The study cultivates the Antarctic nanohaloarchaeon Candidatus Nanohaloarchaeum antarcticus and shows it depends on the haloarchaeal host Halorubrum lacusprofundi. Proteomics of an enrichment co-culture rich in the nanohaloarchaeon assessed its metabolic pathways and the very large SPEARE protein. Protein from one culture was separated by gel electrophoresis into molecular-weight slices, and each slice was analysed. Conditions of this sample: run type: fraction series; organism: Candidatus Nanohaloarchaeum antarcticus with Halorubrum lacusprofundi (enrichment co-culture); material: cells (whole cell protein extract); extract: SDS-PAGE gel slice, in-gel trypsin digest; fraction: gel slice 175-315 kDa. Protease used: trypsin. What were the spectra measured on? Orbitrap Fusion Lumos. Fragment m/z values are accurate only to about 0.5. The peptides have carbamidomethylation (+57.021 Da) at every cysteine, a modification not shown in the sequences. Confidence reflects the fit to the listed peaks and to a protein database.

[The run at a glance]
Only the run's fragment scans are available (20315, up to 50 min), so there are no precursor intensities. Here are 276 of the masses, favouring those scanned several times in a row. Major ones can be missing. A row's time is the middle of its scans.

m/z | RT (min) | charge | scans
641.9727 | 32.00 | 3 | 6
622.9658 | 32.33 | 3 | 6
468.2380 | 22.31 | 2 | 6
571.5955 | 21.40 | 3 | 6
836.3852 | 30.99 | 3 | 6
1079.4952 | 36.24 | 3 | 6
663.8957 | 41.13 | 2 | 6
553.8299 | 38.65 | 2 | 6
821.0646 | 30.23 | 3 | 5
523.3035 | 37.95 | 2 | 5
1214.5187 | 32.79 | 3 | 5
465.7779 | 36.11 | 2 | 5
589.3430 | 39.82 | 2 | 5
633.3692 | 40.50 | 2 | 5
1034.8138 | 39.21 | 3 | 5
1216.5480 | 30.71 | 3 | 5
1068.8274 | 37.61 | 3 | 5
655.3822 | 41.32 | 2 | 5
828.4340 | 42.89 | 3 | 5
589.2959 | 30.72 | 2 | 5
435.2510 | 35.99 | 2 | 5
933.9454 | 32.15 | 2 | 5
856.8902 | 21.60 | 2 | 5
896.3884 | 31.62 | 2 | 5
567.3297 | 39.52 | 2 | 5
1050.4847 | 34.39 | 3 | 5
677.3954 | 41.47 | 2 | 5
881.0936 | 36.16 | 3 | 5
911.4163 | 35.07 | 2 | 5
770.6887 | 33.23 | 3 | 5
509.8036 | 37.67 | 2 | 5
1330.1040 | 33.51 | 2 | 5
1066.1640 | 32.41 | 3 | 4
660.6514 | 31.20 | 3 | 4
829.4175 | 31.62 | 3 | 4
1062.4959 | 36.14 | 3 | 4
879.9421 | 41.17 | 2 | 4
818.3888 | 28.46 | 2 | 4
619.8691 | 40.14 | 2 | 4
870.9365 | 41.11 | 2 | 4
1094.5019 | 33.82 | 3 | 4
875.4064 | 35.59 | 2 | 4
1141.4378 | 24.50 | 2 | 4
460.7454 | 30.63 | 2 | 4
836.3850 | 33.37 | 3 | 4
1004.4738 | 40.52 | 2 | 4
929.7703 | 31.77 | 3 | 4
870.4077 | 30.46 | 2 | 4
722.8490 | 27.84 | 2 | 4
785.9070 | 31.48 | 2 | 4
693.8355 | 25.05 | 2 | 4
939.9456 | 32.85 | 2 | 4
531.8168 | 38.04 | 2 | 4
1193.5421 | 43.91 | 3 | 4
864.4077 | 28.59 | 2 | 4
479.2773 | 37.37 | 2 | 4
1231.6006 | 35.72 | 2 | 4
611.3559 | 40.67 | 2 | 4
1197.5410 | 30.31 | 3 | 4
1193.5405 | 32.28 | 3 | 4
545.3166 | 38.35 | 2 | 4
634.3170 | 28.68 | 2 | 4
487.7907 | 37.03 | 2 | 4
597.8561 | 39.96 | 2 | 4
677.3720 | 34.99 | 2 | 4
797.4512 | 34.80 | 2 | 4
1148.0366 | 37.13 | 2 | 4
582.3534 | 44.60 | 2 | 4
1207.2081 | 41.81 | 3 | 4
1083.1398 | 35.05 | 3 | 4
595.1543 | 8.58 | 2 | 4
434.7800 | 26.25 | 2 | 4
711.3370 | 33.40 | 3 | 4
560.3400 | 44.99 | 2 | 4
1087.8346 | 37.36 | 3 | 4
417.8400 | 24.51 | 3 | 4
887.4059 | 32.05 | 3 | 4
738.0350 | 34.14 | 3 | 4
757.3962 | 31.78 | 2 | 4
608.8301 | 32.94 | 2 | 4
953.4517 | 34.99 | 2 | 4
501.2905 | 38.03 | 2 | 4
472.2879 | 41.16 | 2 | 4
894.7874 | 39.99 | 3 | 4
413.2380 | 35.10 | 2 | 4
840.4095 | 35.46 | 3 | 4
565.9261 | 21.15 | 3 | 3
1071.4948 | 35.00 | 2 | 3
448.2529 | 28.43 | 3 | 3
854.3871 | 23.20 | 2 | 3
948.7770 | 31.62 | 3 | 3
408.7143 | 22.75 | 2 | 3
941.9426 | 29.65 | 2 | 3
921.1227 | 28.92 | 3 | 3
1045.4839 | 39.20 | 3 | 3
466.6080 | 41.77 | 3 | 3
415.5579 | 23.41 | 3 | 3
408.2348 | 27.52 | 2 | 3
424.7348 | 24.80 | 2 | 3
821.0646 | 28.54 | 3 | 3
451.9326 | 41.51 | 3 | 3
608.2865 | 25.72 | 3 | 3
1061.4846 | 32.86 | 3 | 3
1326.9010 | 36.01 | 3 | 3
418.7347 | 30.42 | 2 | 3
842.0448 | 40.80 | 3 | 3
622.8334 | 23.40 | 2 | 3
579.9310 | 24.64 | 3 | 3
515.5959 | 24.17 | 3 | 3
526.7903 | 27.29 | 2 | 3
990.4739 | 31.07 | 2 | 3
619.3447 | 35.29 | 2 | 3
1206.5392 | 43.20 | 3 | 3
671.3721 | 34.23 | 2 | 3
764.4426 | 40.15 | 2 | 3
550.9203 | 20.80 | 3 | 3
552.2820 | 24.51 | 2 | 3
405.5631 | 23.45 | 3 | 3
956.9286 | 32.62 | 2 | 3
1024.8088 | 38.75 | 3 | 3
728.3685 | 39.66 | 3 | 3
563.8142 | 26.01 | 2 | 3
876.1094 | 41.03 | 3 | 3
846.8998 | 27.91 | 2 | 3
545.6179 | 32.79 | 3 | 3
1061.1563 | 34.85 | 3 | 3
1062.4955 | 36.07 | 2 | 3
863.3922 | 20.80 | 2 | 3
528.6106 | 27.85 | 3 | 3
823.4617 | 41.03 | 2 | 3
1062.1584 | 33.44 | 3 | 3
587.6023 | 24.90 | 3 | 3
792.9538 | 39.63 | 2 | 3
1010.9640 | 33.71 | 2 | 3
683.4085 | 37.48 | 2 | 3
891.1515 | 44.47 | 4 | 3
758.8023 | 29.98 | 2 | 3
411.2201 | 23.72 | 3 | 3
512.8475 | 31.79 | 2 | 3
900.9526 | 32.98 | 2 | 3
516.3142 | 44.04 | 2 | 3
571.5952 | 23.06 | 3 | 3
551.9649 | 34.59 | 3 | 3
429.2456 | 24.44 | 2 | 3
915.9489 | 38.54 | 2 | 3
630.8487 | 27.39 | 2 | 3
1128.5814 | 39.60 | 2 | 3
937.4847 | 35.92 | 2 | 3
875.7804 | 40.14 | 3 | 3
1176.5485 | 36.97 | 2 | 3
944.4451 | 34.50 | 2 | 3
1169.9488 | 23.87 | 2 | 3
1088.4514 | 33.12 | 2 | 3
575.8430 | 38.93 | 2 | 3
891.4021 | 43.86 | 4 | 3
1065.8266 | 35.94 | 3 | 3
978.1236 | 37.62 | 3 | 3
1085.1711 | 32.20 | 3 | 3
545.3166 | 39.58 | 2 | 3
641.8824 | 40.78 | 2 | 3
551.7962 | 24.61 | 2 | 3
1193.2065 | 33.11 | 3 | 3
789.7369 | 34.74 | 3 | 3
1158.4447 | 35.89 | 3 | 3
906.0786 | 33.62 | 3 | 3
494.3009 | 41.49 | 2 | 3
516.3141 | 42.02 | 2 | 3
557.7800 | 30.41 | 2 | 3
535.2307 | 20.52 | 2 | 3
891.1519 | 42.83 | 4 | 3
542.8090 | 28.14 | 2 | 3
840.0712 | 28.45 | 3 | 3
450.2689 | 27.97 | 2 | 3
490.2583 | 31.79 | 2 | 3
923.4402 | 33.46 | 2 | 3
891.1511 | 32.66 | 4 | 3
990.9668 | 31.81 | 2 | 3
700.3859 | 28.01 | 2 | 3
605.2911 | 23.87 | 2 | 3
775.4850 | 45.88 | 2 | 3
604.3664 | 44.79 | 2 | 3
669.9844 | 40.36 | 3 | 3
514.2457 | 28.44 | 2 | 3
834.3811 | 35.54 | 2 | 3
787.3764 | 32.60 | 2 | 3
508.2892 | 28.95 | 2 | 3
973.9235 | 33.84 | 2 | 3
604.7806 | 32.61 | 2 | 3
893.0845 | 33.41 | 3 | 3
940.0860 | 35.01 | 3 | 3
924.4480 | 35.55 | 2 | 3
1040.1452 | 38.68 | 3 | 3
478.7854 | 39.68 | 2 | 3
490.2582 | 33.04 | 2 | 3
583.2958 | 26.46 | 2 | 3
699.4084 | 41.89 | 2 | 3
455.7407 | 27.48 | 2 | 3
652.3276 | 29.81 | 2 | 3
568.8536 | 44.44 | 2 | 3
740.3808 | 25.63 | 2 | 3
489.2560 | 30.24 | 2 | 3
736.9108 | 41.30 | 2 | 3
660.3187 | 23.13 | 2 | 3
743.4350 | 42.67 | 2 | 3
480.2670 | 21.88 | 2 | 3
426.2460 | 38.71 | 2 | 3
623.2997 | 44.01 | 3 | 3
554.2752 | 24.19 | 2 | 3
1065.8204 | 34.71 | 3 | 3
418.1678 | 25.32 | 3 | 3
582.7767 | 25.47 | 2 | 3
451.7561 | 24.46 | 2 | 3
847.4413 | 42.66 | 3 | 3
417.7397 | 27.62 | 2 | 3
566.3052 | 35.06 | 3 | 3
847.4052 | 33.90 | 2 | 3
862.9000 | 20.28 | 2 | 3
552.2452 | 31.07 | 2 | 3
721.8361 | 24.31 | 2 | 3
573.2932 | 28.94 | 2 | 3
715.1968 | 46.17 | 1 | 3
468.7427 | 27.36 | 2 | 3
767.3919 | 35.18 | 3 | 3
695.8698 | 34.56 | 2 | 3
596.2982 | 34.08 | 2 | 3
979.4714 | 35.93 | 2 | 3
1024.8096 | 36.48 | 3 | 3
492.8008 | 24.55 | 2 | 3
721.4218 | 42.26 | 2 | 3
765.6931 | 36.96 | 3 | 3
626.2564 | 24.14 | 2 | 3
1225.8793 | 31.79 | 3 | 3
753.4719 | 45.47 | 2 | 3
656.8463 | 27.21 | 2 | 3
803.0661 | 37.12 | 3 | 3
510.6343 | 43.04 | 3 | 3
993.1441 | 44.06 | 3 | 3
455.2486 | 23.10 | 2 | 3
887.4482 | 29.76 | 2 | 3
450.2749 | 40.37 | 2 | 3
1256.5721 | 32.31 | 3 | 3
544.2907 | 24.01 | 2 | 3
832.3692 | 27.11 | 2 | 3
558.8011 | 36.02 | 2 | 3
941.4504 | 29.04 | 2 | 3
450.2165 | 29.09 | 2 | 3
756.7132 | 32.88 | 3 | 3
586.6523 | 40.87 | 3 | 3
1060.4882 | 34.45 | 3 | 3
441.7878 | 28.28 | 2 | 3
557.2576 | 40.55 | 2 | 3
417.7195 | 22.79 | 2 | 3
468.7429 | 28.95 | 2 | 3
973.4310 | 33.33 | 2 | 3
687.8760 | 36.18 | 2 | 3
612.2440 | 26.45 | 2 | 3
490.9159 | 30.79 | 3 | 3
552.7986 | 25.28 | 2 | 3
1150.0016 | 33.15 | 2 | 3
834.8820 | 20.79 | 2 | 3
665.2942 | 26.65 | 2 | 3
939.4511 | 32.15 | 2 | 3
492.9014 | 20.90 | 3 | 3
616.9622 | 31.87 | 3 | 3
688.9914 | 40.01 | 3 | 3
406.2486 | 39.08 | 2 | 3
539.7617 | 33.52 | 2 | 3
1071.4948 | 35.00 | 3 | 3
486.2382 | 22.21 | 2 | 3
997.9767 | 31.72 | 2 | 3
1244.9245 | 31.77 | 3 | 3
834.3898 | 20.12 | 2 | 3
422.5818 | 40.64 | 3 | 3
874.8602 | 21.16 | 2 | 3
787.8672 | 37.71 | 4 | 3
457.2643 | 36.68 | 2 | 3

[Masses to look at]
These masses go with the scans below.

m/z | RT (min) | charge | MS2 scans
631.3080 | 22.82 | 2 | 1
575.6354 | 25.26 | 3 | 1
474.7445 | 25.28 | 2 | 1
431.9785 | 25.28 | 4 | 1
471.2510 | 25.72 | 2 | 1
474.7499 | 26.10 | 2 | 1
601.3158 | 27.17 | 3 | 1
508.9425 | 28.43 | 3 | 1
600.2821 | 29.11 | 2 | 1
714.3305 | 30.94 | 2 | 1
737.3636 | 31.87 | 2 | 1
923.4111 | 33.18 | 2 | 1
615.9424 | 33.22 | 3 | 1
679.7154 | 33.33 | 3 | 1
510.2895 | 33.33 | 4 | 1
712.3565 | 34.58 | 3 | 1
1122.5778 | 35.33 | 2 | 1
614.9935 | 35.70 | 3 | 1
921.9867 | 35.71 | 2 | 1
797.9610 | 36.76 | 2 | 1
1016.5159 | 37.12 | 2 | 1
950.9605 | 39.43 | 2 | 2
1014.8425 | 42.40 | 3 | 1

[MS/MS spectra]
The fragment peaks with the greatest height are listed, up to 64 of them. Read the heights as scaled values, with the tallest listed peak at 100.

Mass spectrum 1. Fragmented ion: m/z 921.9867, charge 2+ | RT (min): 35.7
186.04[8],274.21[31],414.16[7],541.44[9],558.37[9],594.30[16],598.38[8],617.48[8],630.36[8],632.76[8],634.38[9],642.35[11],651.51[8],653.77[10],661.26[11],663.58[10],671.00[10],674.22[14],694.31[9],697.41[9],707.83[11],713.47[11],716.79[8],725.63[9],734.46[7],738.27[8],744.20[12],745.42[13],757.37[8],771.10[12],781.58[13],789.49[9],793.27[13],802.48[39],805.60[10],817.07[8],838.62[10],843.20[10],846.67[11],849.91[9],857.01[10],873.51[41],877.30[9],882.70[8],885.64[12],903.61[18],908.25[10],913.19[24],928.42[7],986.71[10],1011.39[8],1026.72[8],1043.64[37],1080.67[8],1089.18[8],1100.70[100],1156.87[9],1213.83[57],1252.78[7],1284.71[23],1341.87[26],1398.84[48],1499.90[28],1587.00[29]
Annotation: 1100.70 -> y12, 1213.83 -> y13, 1398.84 -> y16, 873.51 -> y9, 802.48 -> y8, 1043.64 -> y11, 274.21 -> y2, 1587.00 -> y18, 1499.90 -> y17, 1341.87 -> y15, 913.19 -> precursor-H2O^2, 1284.71 -> y14, 745.42 -> y7, 986.71 -> y10, 541.44 -> b7-H2O, 186.04 -> b2, 598.38 -> y13-H2O^2, 630.36 -> b8, 1080.67 -> b14-H2O, 1026.72 -> y11-NH3, 1252.78 -> b16-H2O
Assignment: NAASTGGALGGLAGATLADVR
Estimated confidence: 0.99

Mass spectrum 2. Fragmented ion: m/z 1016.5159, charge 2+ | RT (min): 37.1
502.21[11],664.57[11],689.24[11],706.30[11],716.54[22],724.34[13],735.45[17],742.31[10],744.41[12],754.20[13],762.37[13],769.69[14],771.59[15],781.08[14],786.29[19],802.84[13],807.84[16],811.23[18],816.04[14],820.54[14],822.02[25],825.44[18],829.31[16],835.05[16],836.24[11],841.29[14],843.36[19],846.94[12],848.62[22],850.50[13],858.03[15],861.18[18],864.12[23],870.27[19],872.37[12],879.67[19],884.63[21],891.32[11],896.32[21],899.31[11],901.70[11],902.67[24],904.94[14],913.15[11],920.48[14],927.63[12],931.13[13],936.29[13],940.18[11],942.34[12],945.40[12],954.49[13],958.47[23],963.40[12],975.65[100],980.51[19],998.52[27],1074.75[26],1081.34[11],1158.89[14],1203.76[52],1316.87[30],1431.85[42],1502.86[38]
Annotation: 975.65 -> y8, 1203.76 -> y10, 1431.85 -> y12, 1502.86 -> y13, 1316.87 -> y11, 1074.75 -> y9, 958.47 -> b9, 716.54 -> b7 or y12^2
Assignment: TAEDLADIEVPEYAQVIR
Estimated confidence: 0.90

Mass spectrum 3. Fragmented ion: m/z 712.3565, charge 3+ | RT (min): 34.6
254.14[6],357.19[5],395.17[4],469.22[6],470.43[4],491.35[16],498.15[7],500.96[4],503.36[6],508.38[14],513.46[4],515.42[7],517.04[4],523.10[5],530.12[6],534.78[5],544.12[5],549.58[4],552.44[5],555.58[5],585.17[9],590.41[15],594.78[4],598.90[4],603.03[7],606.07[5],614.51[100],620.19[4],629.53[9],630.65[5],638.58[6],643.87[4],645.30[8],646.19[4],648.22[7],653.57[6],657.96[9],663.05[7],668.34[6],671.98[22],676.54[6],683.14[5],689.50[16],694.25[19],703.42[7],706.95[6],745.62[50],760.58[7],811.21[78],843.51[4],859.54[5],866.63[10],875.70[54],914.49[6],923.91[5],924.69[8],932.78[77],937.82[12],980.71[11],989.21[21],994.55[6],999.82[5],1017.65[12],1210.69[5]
Annotation: 614.51 -> y12^2, 811.21 -> y15^2, 932.78 -> y17^2, 875.70 -> y16^2, 745.62 -> y14^2, 671.98 -> y13^2, 989.21 -> y18^2, 689.50 -> y7, 491.35 -> y5, 590.41 -> y6, 508.38 -> y10^2, 937.82 -> b18^2, 866.63 -> y16-H2O^2, 760.58 -> y8, 515.42 -> b5, 254.14 -> b3-H2O, 859.54 -> y9
Assignment: GTLNEMFDPDRVAVVGATSR
Estimated confidence: 0.99

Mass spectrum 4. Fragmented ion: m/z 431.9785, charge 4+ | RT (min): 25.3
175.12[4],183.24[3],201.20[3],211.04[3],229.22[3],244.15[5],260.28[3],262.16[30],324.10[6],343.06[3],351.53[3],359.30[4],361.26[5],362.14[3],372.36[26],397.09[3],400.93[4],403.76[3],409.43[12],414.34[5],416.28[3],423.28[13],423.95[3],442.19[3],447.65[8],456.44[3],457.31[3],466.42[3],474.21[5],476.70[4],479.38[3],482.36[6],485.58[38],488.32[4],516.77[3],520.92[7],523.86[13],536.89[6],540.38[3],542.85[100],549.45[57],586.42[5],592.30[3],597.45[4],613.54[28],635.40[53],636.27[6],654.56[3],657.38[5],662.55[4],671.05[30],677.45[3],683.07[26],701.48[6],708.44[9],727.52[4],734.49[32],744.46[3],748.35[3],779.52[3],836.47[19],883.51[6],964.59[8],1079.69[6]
Annotation: 542.85 -> y15^3, 549.45 -> y10^2, 485.58 -> y8^2 or y13^3, 671.05 -> y12^2, 262.16 -> y2, 613.54 -> y11^2, 372.36 -> y6^2, 836.47 -> b9-NH3, 523.86 -> y14^3, 409.43 -> y11^3, 447.65 -> y12^3, 520.92 -> y9^2, 474.21 -> y4, 727.52 -> y13^2, 175.12 -> y1
Assignment: VGDLDKGAPELRPDSR
Estimated confidence: 0.99

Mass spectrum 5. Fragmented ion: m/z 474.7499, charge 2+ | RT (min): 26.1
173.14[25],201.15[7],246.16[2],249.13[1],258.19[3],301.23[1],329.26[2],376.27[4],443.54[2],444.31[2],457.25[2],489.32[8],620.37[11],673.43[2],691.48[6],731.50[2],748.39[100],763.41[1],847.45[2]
Annotation: 748.39 -> y7, 173.14 -> a2, 620.37 -> y5, 489.32 -> y4, 201.15 -> b2, 691.48 -> y6, 376.27 -> y3, 258.19 -> b3, 847.45 -> y8, 731.50 -> y7-NH3, 673.43 -> y6-H2O, 329.26 -> b4
Assignment: TVGAMLSNR
Estimated confidence: 0.99

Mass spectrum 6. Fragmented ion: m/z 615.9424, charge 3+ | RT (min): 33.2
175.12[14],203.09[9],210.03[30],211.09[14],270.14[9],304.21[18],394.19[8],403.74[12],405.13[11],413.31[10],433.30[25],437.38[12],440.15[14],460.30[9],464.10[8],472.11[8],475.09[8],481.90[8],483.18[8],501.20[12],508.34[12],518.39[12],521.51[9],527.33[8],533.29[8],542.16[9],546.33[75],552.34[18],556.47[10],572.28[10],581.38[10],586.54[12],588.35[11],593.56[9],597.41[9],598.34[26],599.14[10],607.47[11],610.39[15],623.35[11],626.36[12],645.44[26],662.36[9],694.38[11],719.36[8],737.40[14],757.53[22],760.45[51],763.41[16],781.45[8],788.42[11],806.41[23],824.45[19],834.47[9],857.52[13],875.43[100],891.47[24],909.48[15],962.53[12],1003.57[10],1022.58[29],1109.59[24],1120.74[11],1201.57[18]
Annotation: 875.43 -> y7, 546.33 -> y4, 760.45 -> y6, 1022.58 -> y8, 645.44 -> y5, 433.30 -> y3, 1109.59 -> y9, 806.41 -> b8-H2O, 824.45 -> b8, 1201.57 -> b11, 304.21 -> y2, 552.34 -> b5, 737.40 -> b7, 175.12 -> y1, 857.52 -> y7-H2O, 437.38 -> b4, 403.74 -> b8-H2O^2, 581.38 -> a6, 203.09 -> b2, 719.36 -> b7-H2O
Assignment: TTAYDGQSFDDVLEER
Estimated confidence: 0.99

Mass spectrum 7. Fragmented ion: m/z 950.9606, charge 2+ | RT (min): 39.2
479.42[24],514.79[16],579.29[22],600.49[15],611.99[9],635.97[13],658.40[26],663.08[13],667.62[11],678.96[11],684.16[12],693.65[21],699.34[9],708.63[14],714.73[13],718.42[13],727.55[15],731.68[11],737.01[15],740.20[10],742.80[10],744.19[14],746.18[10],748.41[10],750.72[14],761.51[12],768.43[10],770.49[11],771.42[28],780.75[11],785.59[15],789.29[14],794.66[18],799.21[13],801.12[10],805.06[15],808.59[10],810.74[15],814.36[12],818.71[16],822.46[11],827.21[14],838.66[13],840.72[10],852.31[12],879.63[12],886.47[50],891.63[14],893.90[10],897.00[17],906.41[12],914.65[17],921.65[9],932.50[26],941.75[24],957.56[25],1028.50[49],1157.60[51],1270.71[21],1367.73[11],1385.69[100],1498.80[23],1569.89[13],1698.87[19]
Annotation: 1385.69 -> b13, 1157.60 -> b11, 886.47 -> b8, 1028.50 -> b10, 771.42 -> b7, 658.40 -> b6, 957.56 -> b9, 479.42 -> b9^2, 1498.80 -> b14, 1270.71 -> b12, 1698.87 -> b16, 785.59 -> b15^2, 1569.89 -> b15, 1367.73 -> b13-H2O
Assignment: REDAADLDAAELDIAELA
Estimated confidence: 0.99

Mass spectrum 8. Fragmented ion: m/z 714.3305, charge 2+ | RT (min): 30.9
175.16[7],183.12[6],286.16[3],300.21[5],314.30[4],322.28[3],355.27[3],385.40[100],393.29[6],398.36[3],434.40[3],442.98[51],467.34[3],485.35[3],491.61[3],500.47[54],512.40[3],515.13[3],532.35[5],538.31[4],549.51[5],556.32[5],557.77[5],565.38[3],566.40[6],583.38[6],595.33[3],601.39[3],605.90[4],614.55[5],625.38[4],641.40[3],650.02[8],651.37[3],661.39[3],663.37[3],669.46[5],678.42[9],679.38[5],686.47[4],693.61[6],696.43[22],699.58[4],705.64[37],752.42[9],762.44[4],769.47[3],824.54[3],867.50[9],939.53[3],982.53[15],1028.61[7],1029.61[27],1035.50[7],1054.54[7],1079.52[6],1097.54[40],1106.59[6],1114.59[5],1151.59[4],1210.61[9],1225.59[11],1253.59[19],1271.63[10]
Annotation: 385.40 -> y6^2, 500.47 -> y8^2, 442.98 -> y7^2, 1097.54 -> y9-NH3, 705.64 -> precursor-H2O^2, 1253.59 -> b11, 982.53 -> y8-NH3, 1225.59 -> a11, 752.42 -> y6-NH3, 1210.61 -> y10-NH3, 867.50 -> y7-NH3, 650.02 -> y11^2, 175.16 -> y1, 1035.50 -> b9, 183.12 -> b2-H2O, 393.29 -> y3, 1106.59 -> b10, 557.77 -> y9^2, 549.51 -> y4, 532.35 -> y4-NH3, 1114.59 -> y9, 314.30 -> b3, 322.28 -> y2, 286.16 -> a3, 769.47 -> y6
Assignment: (ac)-SALDDDGYRAFR
Estimated confidence: 0.99

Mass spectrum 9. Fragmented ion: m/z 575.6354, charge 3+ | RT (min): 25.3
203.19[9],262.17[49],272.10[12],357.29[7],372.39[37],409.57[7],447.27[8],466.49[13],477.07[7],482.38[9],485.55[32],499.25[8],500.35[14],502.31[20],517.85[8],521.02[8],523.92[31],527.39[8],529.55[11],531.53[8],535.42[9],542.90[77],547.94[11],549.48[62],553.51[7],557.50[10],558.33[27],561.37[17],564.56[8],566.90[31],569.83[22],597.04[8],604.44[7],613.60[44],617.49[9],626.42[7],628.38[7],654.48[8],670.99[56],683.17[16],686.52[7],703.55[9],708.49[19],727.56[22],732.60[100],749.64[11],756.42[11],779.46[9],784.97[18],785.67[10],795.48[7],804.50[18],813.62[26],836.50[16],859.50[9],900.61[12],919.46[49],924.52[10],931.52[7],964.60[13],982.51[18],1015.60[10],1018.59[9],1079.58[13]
Same neutral mass as scan 4, at another charge and at about the same time. Shared peaks include that scan's y9^2, y10^2, y11^2, y11^3, y12^2, y13^2, y14^3 and y15^3.
Annotation: 732.60 -> b14^2, 542.90 -> y15^3, 549.48 -> y10^2, 670.99 -> y12^2, 262.17 -> y2, 613.60 -> y11^2, 372.39 -> y6^2, 485.55 -> y8^2 or y13^3, 523.92 -> y14^3, 813.62 -> y15^2, 569.83 -> precursor-H2O^3, 727.56 -> y13^2, 784.97 -> y14^2, 982.51 -> b10, 500.35 -> b5, 272.10 -> b3, 756.42 -> b8, 617.49 -> b12-H2O^2, 517.85 -> b15^3 or y14-H2O^3, 521.02 -> y9^2, 357.29 -> a4, 409.57 -> y11^3, 626.42 -> b12^2, 604.44 -> y11-H2O^2, 628.38 -> b6
Assignment: VGDLDKGAPELRPDSR
Estimated confidence: 0.99

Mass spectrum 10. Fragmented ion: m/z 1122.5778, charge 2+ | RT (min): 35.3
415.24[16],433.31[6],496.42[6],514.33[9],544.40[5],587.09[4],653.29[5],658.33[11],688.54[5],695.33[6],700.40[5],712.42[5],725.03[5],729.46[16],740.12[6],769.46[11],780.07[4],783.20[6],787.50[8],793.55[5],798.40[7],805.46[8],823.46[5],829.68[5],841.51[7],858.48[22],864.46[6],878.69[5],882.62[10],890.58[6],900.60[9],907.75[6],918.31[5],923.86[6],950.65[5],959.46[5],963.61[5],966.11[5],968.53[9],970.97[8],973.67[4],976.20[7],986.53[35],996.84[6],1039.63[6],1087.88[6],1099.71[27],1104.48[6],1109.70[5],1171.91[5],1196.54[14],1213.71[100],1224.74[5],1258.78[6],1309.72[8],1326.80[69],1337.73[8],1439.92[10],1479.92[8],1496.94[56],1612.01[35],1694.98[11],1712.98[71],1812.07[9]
Annotation: 1213.71 -> y10, 1712.98 -> y15, 1326.80 -> y11, 1496.94 -> y13, 986.53 -> y8, 1612.01 -> y14, 1099.71 -> y9, 858.48 -> y7, 729.46 -> y6, 415.24 -> b4-H2O, 1694.98 -> y15-H2O, 658.33 -> y5, 1439.92 -> y12, 1812.07 -> y16, 514.33 -> b5-H2O, 968.53 -> y8-H2O, 900.60 -> b9-H2O, 787.50 -> b8-H2O, 805.46 -> b8, 1479.92 -> y13-NH3, 1309.72 -> y11-NH3, 841.51 -> y7-NH3, 890.58 -> a9, 433.31 -> b4, 1258.78 -> b12, 712.42 -> y6-NH3, 544.40 -> y4
Assignment: TTETVTDGLINLQEANQQLR
Estimated confidence: 0.99

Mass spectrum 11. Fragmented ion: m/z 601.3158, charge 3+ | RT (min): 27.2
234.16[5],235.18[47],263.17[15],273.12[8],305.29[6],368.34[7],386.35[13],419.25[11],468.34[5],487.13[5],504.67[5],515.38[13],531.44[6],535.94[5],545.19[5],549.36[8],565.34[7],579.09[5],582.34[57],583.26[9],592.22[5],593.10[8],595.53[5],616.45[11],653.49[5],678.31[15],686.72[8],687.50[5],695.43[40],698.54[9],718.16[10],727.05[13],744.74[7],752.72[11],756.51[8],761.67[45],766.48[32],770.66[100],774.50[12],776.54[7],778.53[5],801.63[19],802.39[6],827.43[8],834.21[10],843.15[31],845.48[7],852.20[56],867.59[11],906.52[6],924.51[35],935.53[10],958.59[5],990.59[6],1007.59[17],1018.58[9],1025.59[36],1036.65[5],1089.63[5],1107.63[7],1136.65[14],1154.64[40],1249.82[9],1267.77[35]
Annotation: 770.66 -> y15^2, 582.34 -> y5, 852.20 -> y16^2, 235.18 -> a2, 1154.64 -> y11, 695.43 -> y6, 1025.59 -> y10, 1267.77 -> y12, 924.51 -> y9, 766.48 -> y7, 843.15 -> y16-H2O^2, 1007.59 -> y10-H2O, 263.17 -> b2, 678.31 -> y6-NH3, 1136.65 -> y11-H2O, 727.05 -> y14^2, 867.59 -> y8, 419.25 -> y4, 718.16 -> y14-H2O^2, 935.53 -> b9, 698.54 -> y13^2, 583.26 -> y5+i, 1018.58 -> b10-H2O, 565.34 -> y5-NH3, 1107.63 -> b11, 305.29 -> y3, 906.52 -> y9-H2O, 1089.63 -> b11-H2O, 234.16 -> y2, 1036.65 -> b10, 595.53 -> precursor-H2O^3, 468.34 -> b9^2
Assignment: VYSGKLETGTAIYNASK
Estimated confidence: 0.99

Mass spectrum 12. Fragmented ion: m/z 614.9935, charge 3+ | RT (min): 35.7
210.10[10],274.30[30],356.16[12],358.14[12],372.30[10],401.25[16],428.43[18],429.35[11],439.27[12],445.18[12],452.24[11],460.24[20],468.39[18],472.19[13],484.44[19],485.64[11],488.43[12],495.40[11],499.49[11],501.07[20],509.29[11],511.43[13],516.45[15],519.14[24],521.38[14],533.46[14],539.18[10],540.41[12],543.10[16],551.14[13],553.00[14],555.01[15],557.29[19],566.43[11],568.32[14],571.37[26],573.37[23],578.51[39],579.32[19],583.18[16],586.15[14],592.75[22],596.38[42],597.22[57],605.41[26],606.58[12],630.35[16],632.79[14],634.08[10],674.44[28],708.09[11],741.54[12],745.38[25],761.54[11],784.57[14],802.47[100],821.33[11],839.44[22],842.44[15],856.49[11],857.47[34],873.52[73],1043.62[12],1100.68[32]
Same neutral mass as scan 1, in a different charge state and at about the same time. Shared peaks include that scan's b8, y2, y7, y8, y9, y11 and y12.
Annotation: 802.47 -> y8, 873.52 -> y9, 857.47 -> b11, 1100.68 -> y12, 274.30 -> y2, 674.44 -> y6, 745.38 -> y7, 573.37 -> y5, 839.44 -> b11-H2O, 460.24 -> y4, 630.35 -> b8, 521.38 -> b13^2, 551.14 -> y12^2, 1043.62 -> y11, 445.18 -> b5
Assignment: NAASTGGALGGLAGATLADVR
Estimated confidence: 0.99

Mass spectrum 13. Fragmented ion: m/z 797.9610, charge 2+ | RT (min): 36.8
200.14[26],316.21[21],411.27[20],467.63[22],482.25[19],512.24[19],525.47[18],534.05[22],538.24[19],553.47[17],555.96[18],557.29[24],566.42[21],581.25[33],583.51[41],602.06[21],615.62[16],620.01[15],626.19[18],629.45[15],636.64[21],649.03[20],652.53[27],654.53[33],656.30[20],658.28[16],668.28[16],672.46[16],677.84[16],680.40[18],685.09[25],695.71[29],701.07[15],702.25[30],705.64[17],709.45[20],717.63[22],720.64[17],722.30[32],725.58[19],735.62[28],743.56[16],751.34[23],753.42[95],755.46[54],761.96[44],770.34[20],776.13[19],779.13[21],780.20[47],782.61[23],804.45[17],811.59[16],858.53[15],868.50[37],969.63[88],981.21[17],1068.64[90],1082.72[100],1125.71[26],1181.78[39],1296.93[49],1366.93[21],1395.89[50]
Annotation: 1082.72 -> y10, 969.63 -> y9, 755.46 -> y7, 1395.89 -> y13, 1296.93 -> y12, 583.51 -> y5, 1181.78 -> y11, 868.50 -> y8, 654.53 -> y6, 200.14 -> b2, 566.42 -> y5-NH3, 709.45 -> b7-H2O, 649.03 -> y12^2, 482.25 -> y4
Assignment: AQVDVLTLTATPIPR
Estimated confidence: 0.99

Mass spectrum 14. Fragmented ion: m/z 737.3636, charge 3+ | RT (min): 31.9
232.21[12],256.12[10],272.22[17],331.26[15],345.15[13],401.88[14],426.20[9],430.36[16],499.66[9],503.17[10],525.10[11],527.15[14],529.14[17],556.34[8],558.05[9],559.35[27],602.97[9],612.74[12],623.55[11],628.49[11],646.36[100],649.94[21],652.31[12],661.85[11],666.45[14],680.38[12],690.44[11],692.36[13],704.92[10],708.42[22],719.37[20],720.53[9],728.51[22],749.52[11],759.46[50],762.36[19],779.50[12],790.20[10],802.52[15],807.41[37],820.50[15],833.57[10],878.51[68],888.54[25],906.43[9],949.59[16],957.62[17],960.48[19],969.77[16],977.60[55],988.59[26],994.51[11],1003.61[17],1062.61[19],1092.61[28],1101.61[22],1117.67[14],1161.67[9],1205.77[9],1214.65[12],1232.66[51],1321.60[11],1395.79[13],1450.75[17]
Annotation: 646.36 -> y6, 878.51 -> b9, 977.60 -> b10 or y18^2, 1232.66 -> y11, 759.46 -> y7, 807.41 -> b8, 1092.61 -> b11, 559.35 -> y5, 888.54 -> y8, 708.42 -> b7, 1003.61 -> y9, 1450.75 -> b14, 430.36 -> y4, 331.26 -> y3, 666.45 -> y12^2, 1117.67 -> y10, 680.38 -> a7, 779.50 -> a8, 652.31 -> y18^3 or b13-H2O^2, 232.21 -> y2, 1214.65 -> y11-H2O, 1321.60 -> b13, 628.49 -> y17^3 or y6-H2O, 256.12 -> b3
Assignment: AALAEHDVAVDNDELSEVVGR via the M+1 peak
Estimated confidence: 0.99

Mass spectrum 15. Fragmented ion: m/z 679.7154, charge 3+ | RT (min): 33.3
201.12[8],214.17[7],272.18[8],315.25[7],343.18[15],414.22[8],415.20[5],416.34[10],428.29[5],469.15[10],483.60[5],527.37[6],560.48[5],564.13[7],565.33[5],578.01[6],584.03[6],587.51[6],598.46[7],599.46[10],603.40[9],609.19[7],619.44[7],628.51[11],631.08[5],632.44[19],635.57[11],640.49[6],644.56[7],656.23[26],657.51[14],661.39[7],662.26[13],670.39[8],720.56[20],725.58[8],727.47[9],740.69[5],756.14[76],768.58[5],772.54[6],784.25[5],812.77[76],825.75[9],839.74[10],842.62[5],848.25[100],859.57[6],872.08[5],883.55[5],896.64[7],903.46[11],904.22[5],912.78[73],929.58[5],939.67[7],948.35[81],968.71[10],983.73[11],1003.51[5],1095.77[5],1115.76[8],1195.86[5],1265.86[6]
Annotation: 848.25 -> y16^2, 948.35 -> y18^2, 812.77 -> y15^2, 756.14 -> y14^2, 912.78 -> y17^2, 720.56 -> y13^2, 632.44 -> y18^3, 343.18 -> b4, 903.46 -> y17-H2O^2, 628.51 -> y6, 983.73 -> y19^2, 599.46 -> y11^2, 416.34 -> y4, 727.47 -> y7, 414.22 -> b5, 214.17 -> b3, 896.64 -> b18^2, 527.37 -> b6, 1195.86 -> b12, 842.62 -> y8
Assignment: AAAEALAELARKDVPDAVVK
Estimated confidence: 0.99

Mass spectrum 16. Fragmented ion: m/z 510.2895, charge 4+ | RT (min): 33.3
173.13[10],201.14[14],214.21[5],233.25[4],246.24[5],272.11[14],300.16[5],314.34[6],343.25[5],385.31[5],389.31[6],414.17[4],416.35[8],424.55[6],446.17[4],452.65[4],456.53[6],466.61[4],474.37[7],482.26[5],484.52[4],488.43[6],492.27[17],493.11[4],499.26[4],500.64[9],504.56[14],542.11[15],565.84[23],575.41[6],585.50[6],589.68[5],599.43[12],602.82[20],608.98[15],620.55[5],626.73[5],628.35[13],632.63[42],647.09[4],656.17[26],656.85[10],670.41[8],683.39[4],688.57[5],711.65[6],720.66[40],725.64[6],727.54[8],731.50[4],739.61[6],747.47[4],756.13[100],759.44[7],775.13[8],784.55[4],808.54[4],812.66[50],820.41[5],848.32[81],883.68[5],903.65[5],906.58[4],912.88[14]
Annotation: 756.13 -> y14^2, 848.32 -> y16^2, 812.66 -> y15^2, 632.63 -> y18^3, 720.66 -> y13^2, 656.17 -> y12^2 or b13^2, 565.84 -> y16^3, 608.98 -> y17^3, 542.11 -> y15^3, 504.56 -> y14^3, 912.88 -> y17^2, 628.35 -> y6, 599.43 -> y11^2, 173.13 -> y3^2, 416.35 -> y4, 727.54 -> y7, 343.25 -> b4, 246.24 -> y2, 214.21 -> b3, 414.17 -> b5
Assignment: AAAEALAELARKDVPDAVVK via the M+1 peak
Estimated confidence: 0.99

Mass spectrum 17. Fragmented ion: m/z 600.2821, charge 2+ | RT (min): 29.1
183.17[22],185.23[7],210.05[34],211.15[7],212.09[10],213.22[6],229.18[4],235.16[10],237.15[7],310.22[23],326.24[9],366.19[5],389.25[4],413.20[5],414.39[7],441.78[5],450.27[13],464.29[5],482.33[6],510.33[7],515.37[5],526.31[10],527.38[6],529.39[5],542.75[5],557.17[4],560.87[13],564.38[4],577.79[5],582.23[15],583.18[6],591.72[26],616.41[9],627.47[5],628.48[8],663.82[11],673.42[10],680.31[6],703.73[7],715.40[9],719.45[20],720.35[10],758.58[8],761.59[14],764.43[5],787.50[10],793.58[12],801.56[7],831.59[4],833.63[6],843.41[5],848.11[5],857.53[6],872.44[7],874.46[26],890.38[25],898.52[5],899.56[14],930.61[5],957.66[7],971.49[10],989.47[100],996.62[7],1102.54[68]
Annotation: 989.47 -> y8, 1102.54 -> y9, 874.46 -> y7, 890.38 -> b8, 310.22 -> y2, 183.17 -> a2, 787.50 -> y6, 673.42 -> y5, 526.31 -> y4, 971.49 -> y8-H2O, 326.24 -> b3, 872.44 -> b8-H2O, 211.15 -> b2, 510.33 -> b5-NH3, 413.20 -> b4
Assignment: PLDSNFTDYK
Estimated confidence: 0.99

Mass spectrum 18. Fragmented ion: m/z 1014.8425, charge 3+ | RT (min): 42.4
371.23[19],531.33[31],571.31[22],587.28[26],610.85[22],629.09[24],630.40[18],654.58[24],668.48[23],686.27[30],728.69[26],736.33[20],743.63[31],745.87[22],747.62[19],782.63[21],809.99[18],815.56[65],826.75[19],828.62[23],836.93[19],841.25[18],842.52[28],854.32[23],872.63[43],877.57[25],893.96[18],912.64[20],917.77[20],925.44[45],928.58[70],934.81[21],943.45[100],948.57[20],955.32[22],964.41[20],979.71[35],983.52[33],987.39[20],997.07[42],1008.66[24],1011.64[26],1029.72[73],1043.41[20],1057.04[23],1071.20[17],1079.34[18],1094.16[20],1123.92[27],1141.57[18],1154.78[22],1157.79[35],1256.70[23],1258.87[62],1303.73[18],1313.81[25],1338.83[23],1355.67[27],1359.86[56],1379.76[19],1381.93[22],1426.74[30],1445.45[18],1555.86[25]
Annotation: 943.45 -> b10 or b19^2, 1029.72 -> y10, 928.58 -> y9, 815.56 -> y8, 1258.87 -> y12, 1359.86 -> y13, 925.44 -> b10-H2O, 872.63 -> b9, 1157.79 -> y11, 531.33 -> y5, 686.27 -> b7, 1426.74 -> b15, 842.52 -> b17^2, 1355.67 -> b14, 1555.86 -> b16, 1256.70 -> b13 or b25^2, 893.96 -> y17^2, 630.40 -> y6
Assignment: TGVDPDTGEAPESVAEQTTQTLANVATVLK
Estimated confidence: 0.99

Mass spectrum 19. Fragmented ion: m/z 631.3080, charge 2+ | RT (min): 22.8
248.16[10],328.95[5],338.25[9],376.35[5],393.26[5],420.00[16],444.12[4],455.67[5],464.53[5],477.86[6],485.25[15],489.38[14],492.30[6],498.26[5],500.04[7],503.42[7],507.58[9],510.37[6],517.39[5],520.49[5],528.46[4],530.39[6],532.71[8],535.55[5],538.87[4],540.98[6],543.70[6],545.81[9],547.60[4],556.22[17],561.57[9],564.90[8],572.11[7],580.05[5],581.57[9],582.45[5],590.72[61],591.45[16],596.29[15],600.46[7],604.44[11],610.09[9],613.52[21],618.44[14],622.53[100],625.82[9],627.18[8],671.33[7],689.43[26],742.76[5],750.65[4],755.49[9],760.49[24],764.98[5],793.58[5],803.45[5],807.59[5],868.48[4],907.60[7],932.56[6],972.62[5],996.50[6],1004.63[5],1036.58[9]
Annotation: 622.53 -> precursor-H2O^2, 689.43 -> y6, 760.49 -> y7, 556.22 -> b5-NH3, 485.25 -> b4-NH3, 489.38 -> y4, 618.44 -> y5, 248.16 -> y2, 1036.58 -> y9, 338.25 -> b3-NH3, 907.60 -> y8, 600.46 -> y5-H2O, 996.50 -> b9-H2O, 376.35 -> y3, 868.48 -> b8-H2O
Assignment: QPEM(ox)AAELQTK
Estimated confidence: 0.99

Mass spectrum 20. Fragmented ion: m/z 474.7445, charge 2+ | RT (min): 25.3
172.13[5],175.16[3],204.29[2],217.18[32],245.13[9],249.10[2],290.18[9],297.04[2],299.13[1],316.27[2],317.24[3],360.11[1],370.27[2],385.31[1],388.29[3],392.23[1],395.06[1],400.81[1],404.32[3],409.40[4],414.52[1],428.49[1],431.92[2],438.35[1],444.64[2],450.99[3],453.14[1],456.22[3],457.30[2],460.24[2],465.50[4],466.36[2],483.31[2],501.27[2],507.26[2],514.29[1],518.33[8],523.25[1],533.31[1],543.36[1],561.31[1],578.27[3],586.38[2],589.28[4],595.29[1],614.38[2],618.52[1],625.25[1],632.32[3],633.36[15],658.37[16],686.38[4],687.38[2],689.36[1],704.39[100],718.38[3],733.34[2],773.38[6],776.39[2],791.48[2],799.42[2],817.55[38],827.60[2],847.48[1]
Annotation: 704.39 -> y7, 817.55 -> y8, 217.18 -> a2, 633.36 -> y6, 245.13 -> b2, 518.33 -> y5, 686.38 -> y7-H2O, 409.40 -> y8^2, 317.24 -> y3, 404.32 -> y4, 632.32 -> b6, 501.27 -> y5-NH3
Assignment: MLADNSLGK
Estimated confidence: 0.99

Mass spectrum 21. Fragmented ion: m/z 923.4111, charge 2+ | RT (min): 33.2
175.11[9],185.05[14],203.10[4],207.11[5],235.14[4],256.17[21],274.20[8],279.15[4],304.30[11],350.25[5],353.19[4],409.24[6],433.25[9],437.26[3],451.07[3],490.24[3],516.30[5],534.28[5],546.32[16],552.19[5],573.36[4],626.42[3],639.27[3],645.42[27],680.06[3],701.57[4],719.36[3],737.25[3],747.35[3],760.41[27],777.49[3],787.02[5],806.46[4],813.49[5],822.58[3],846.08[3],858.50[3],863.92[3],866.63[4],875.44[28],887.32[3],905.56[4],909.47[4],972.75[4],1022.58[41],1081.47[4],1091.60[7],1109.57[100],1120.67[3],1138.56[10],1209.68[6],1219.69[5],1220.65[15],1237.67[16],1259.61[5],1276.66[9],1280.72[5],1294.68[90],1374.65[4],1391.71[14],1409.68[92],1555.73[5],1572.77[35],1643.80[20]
The same neutral mass as scan 6, in a different charge state and at about the same time. Recurring here: that scan's y2, y3, y4, y5, y6, y7, y8 and y9.
Annotation: 1109.57 -> y9, 1409.68 -> y12, 1294.68 -> y11, 1022.58 -> y8, 1572.77 -> y13, 875.44 -> y7, 645.42 -> y5, 760.41 -> y6, 256.17 -> b3-H2O, 1643.80 -> y14, 546.32 -> y4, 1237.67 -> y10, 1220.65 -> y10-NH3, 1391.71 -> y12-H2O, 185.05 -> b2-H2O, 304.30 -> y2, 1276.66 -> y11-H2O, 433.25 -> y3, 175.11 -> y1 or a2, 274.20 -> b3, 1091.60 -> y9-H2O, 409.24 -> a4, 552.19 -> b5, 787.02 -> y13^2, 534.28 -> b5-H2O, 1219.69 -> y10-H2O, 1555.73 -> y13-NH3, 806.46 -> b8-H2O, 203.10 -> b2, 719.36 -> b7-H2O, 863.92 -> y15-H2O^2, 822.58 -> y14^2, 437.26 -> b4, 737.25 -> b7, 858.50 -> y7-NH3
Assignment: TTAYDGQSFDDVLEER
Estimated confidence: 0.99

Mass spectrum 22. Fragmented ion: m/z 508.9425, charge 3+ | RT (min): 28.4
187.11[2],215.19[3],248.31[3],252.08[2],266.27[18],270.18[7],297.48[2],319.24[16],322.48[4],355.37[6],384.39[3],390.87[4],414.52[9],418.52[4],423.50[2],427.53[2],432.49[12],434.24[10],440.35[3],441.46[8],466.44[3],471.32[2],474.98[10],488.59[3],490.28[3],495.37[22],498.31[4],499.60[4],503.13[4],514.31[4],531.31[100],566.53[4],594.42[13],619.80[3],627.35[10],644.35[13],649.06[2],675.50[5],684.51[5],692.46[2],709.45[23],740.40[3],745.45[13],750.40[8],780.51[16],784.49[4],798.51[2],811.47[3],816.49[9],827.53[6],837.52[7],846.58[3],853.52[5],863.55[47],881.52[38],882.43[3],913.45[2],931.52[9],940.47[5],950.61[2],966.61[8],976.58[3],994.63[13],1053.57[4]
Annotation: 531.31 -> y5, 863.55 -> b8-H2O, 881.52 -> b8, 709.45 -> b6, 495.37 -> b4, 266.27 -> y5^2, 319.24 -> y3, 780.51 -> b7, 745.45 -> y7, 644.35 -> y6, 994.63 -> b9, 594.42 -> b5, 432.49 -> b8-H2O^2, 434.24 -> y4, 627.35 -> y6-NH3, 816.49 -> y8, 931.52 -> y9, 441.46 -> b8^2, 270.18 -> b2, 514.31 -> y5-NH3, 390.87 -> b7^2, 248.31 -> b4^2, 466.44 -> y9^2, 976.58 -> b9-H2O, 882.43 -> b8+i, 913.45 -> y9-H2O, 798.51 -> y8-H2O, 692.46 -> b6-NH3
Assignment: RLPQVDATLPDGSR
Estimated confidence: 0.99

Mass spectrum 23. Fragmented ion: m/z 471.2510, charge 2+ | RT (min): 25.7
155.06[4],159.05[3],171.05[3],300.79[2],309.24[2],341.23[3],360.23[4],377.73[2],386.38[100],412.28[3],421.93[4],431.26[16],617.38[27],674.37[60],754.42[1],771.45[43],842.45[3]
Annotation: 386.38 -> y7^2, 674.37 -> y6, 771.45 -> y7, 617.38 -> y5, 431.26 -> y4, 421.93 -> y8^2, 360.23 -> y3, 171.05 -> b2, 842.45 -> y8, 159.05 -> Imm-W, 754.42 -> y7-NH3
Assignment: VAPGWANAR
Estimated confidence: 0.99

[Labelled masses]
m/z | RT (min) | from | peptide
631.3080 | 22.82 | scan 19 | QPEM(ox)AAELQTK
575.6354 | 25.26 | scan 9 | VGDLDKGAPELRPDSR
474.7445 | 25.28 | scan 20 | MLADNSLGK
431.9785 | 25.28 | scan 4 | VGDLDKGAPELRPDSR
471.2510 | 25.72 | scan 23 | VAPGWANAR
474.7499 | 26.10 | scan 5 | TVGAMLSNR
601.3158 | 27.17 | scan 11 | VYSGKLETGTAIYNASK
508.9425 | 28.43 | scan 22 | RLPQVDATLPDGSR
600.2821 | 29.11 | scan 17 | PLDSNFTDYK
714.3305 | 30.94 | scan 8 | (ac)-SALDDDGYRAFR
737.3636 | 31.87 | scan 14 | AALAEHDVAVDNDELSEVVGR via the M+1 peak
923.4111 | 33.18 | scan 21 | TTAYDGQSFDDVLEER
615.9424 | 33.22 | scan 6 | TTAYDGQSFDDVLEER
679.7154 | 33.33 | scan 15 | AAAEALAELARKDVPDAVVK
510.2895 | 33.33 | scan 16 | AAAEALAELARKDVPDAVVK via the M+1 peak
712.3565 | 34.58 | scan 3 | GTLNEMFDPDRVAVVGATSR
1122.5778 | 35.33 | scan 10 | TTETVTDGLINLQEANQQLR
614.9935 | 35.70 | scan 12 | NAASTGGALGGLAGATLADVR
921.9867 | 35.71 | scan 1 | NAASTGGALGGLAGATLADVR
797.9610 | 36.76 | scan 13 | AQVDVLTLTATPIPR
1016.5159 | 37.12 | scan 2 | TAEDLADIEVPEYAQVIR
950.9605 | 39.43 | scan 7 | REDAADLDAAELDIAELA
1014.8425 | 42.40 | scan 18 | TGVDPDTGEAPESVAEQTTQTLANVATVLK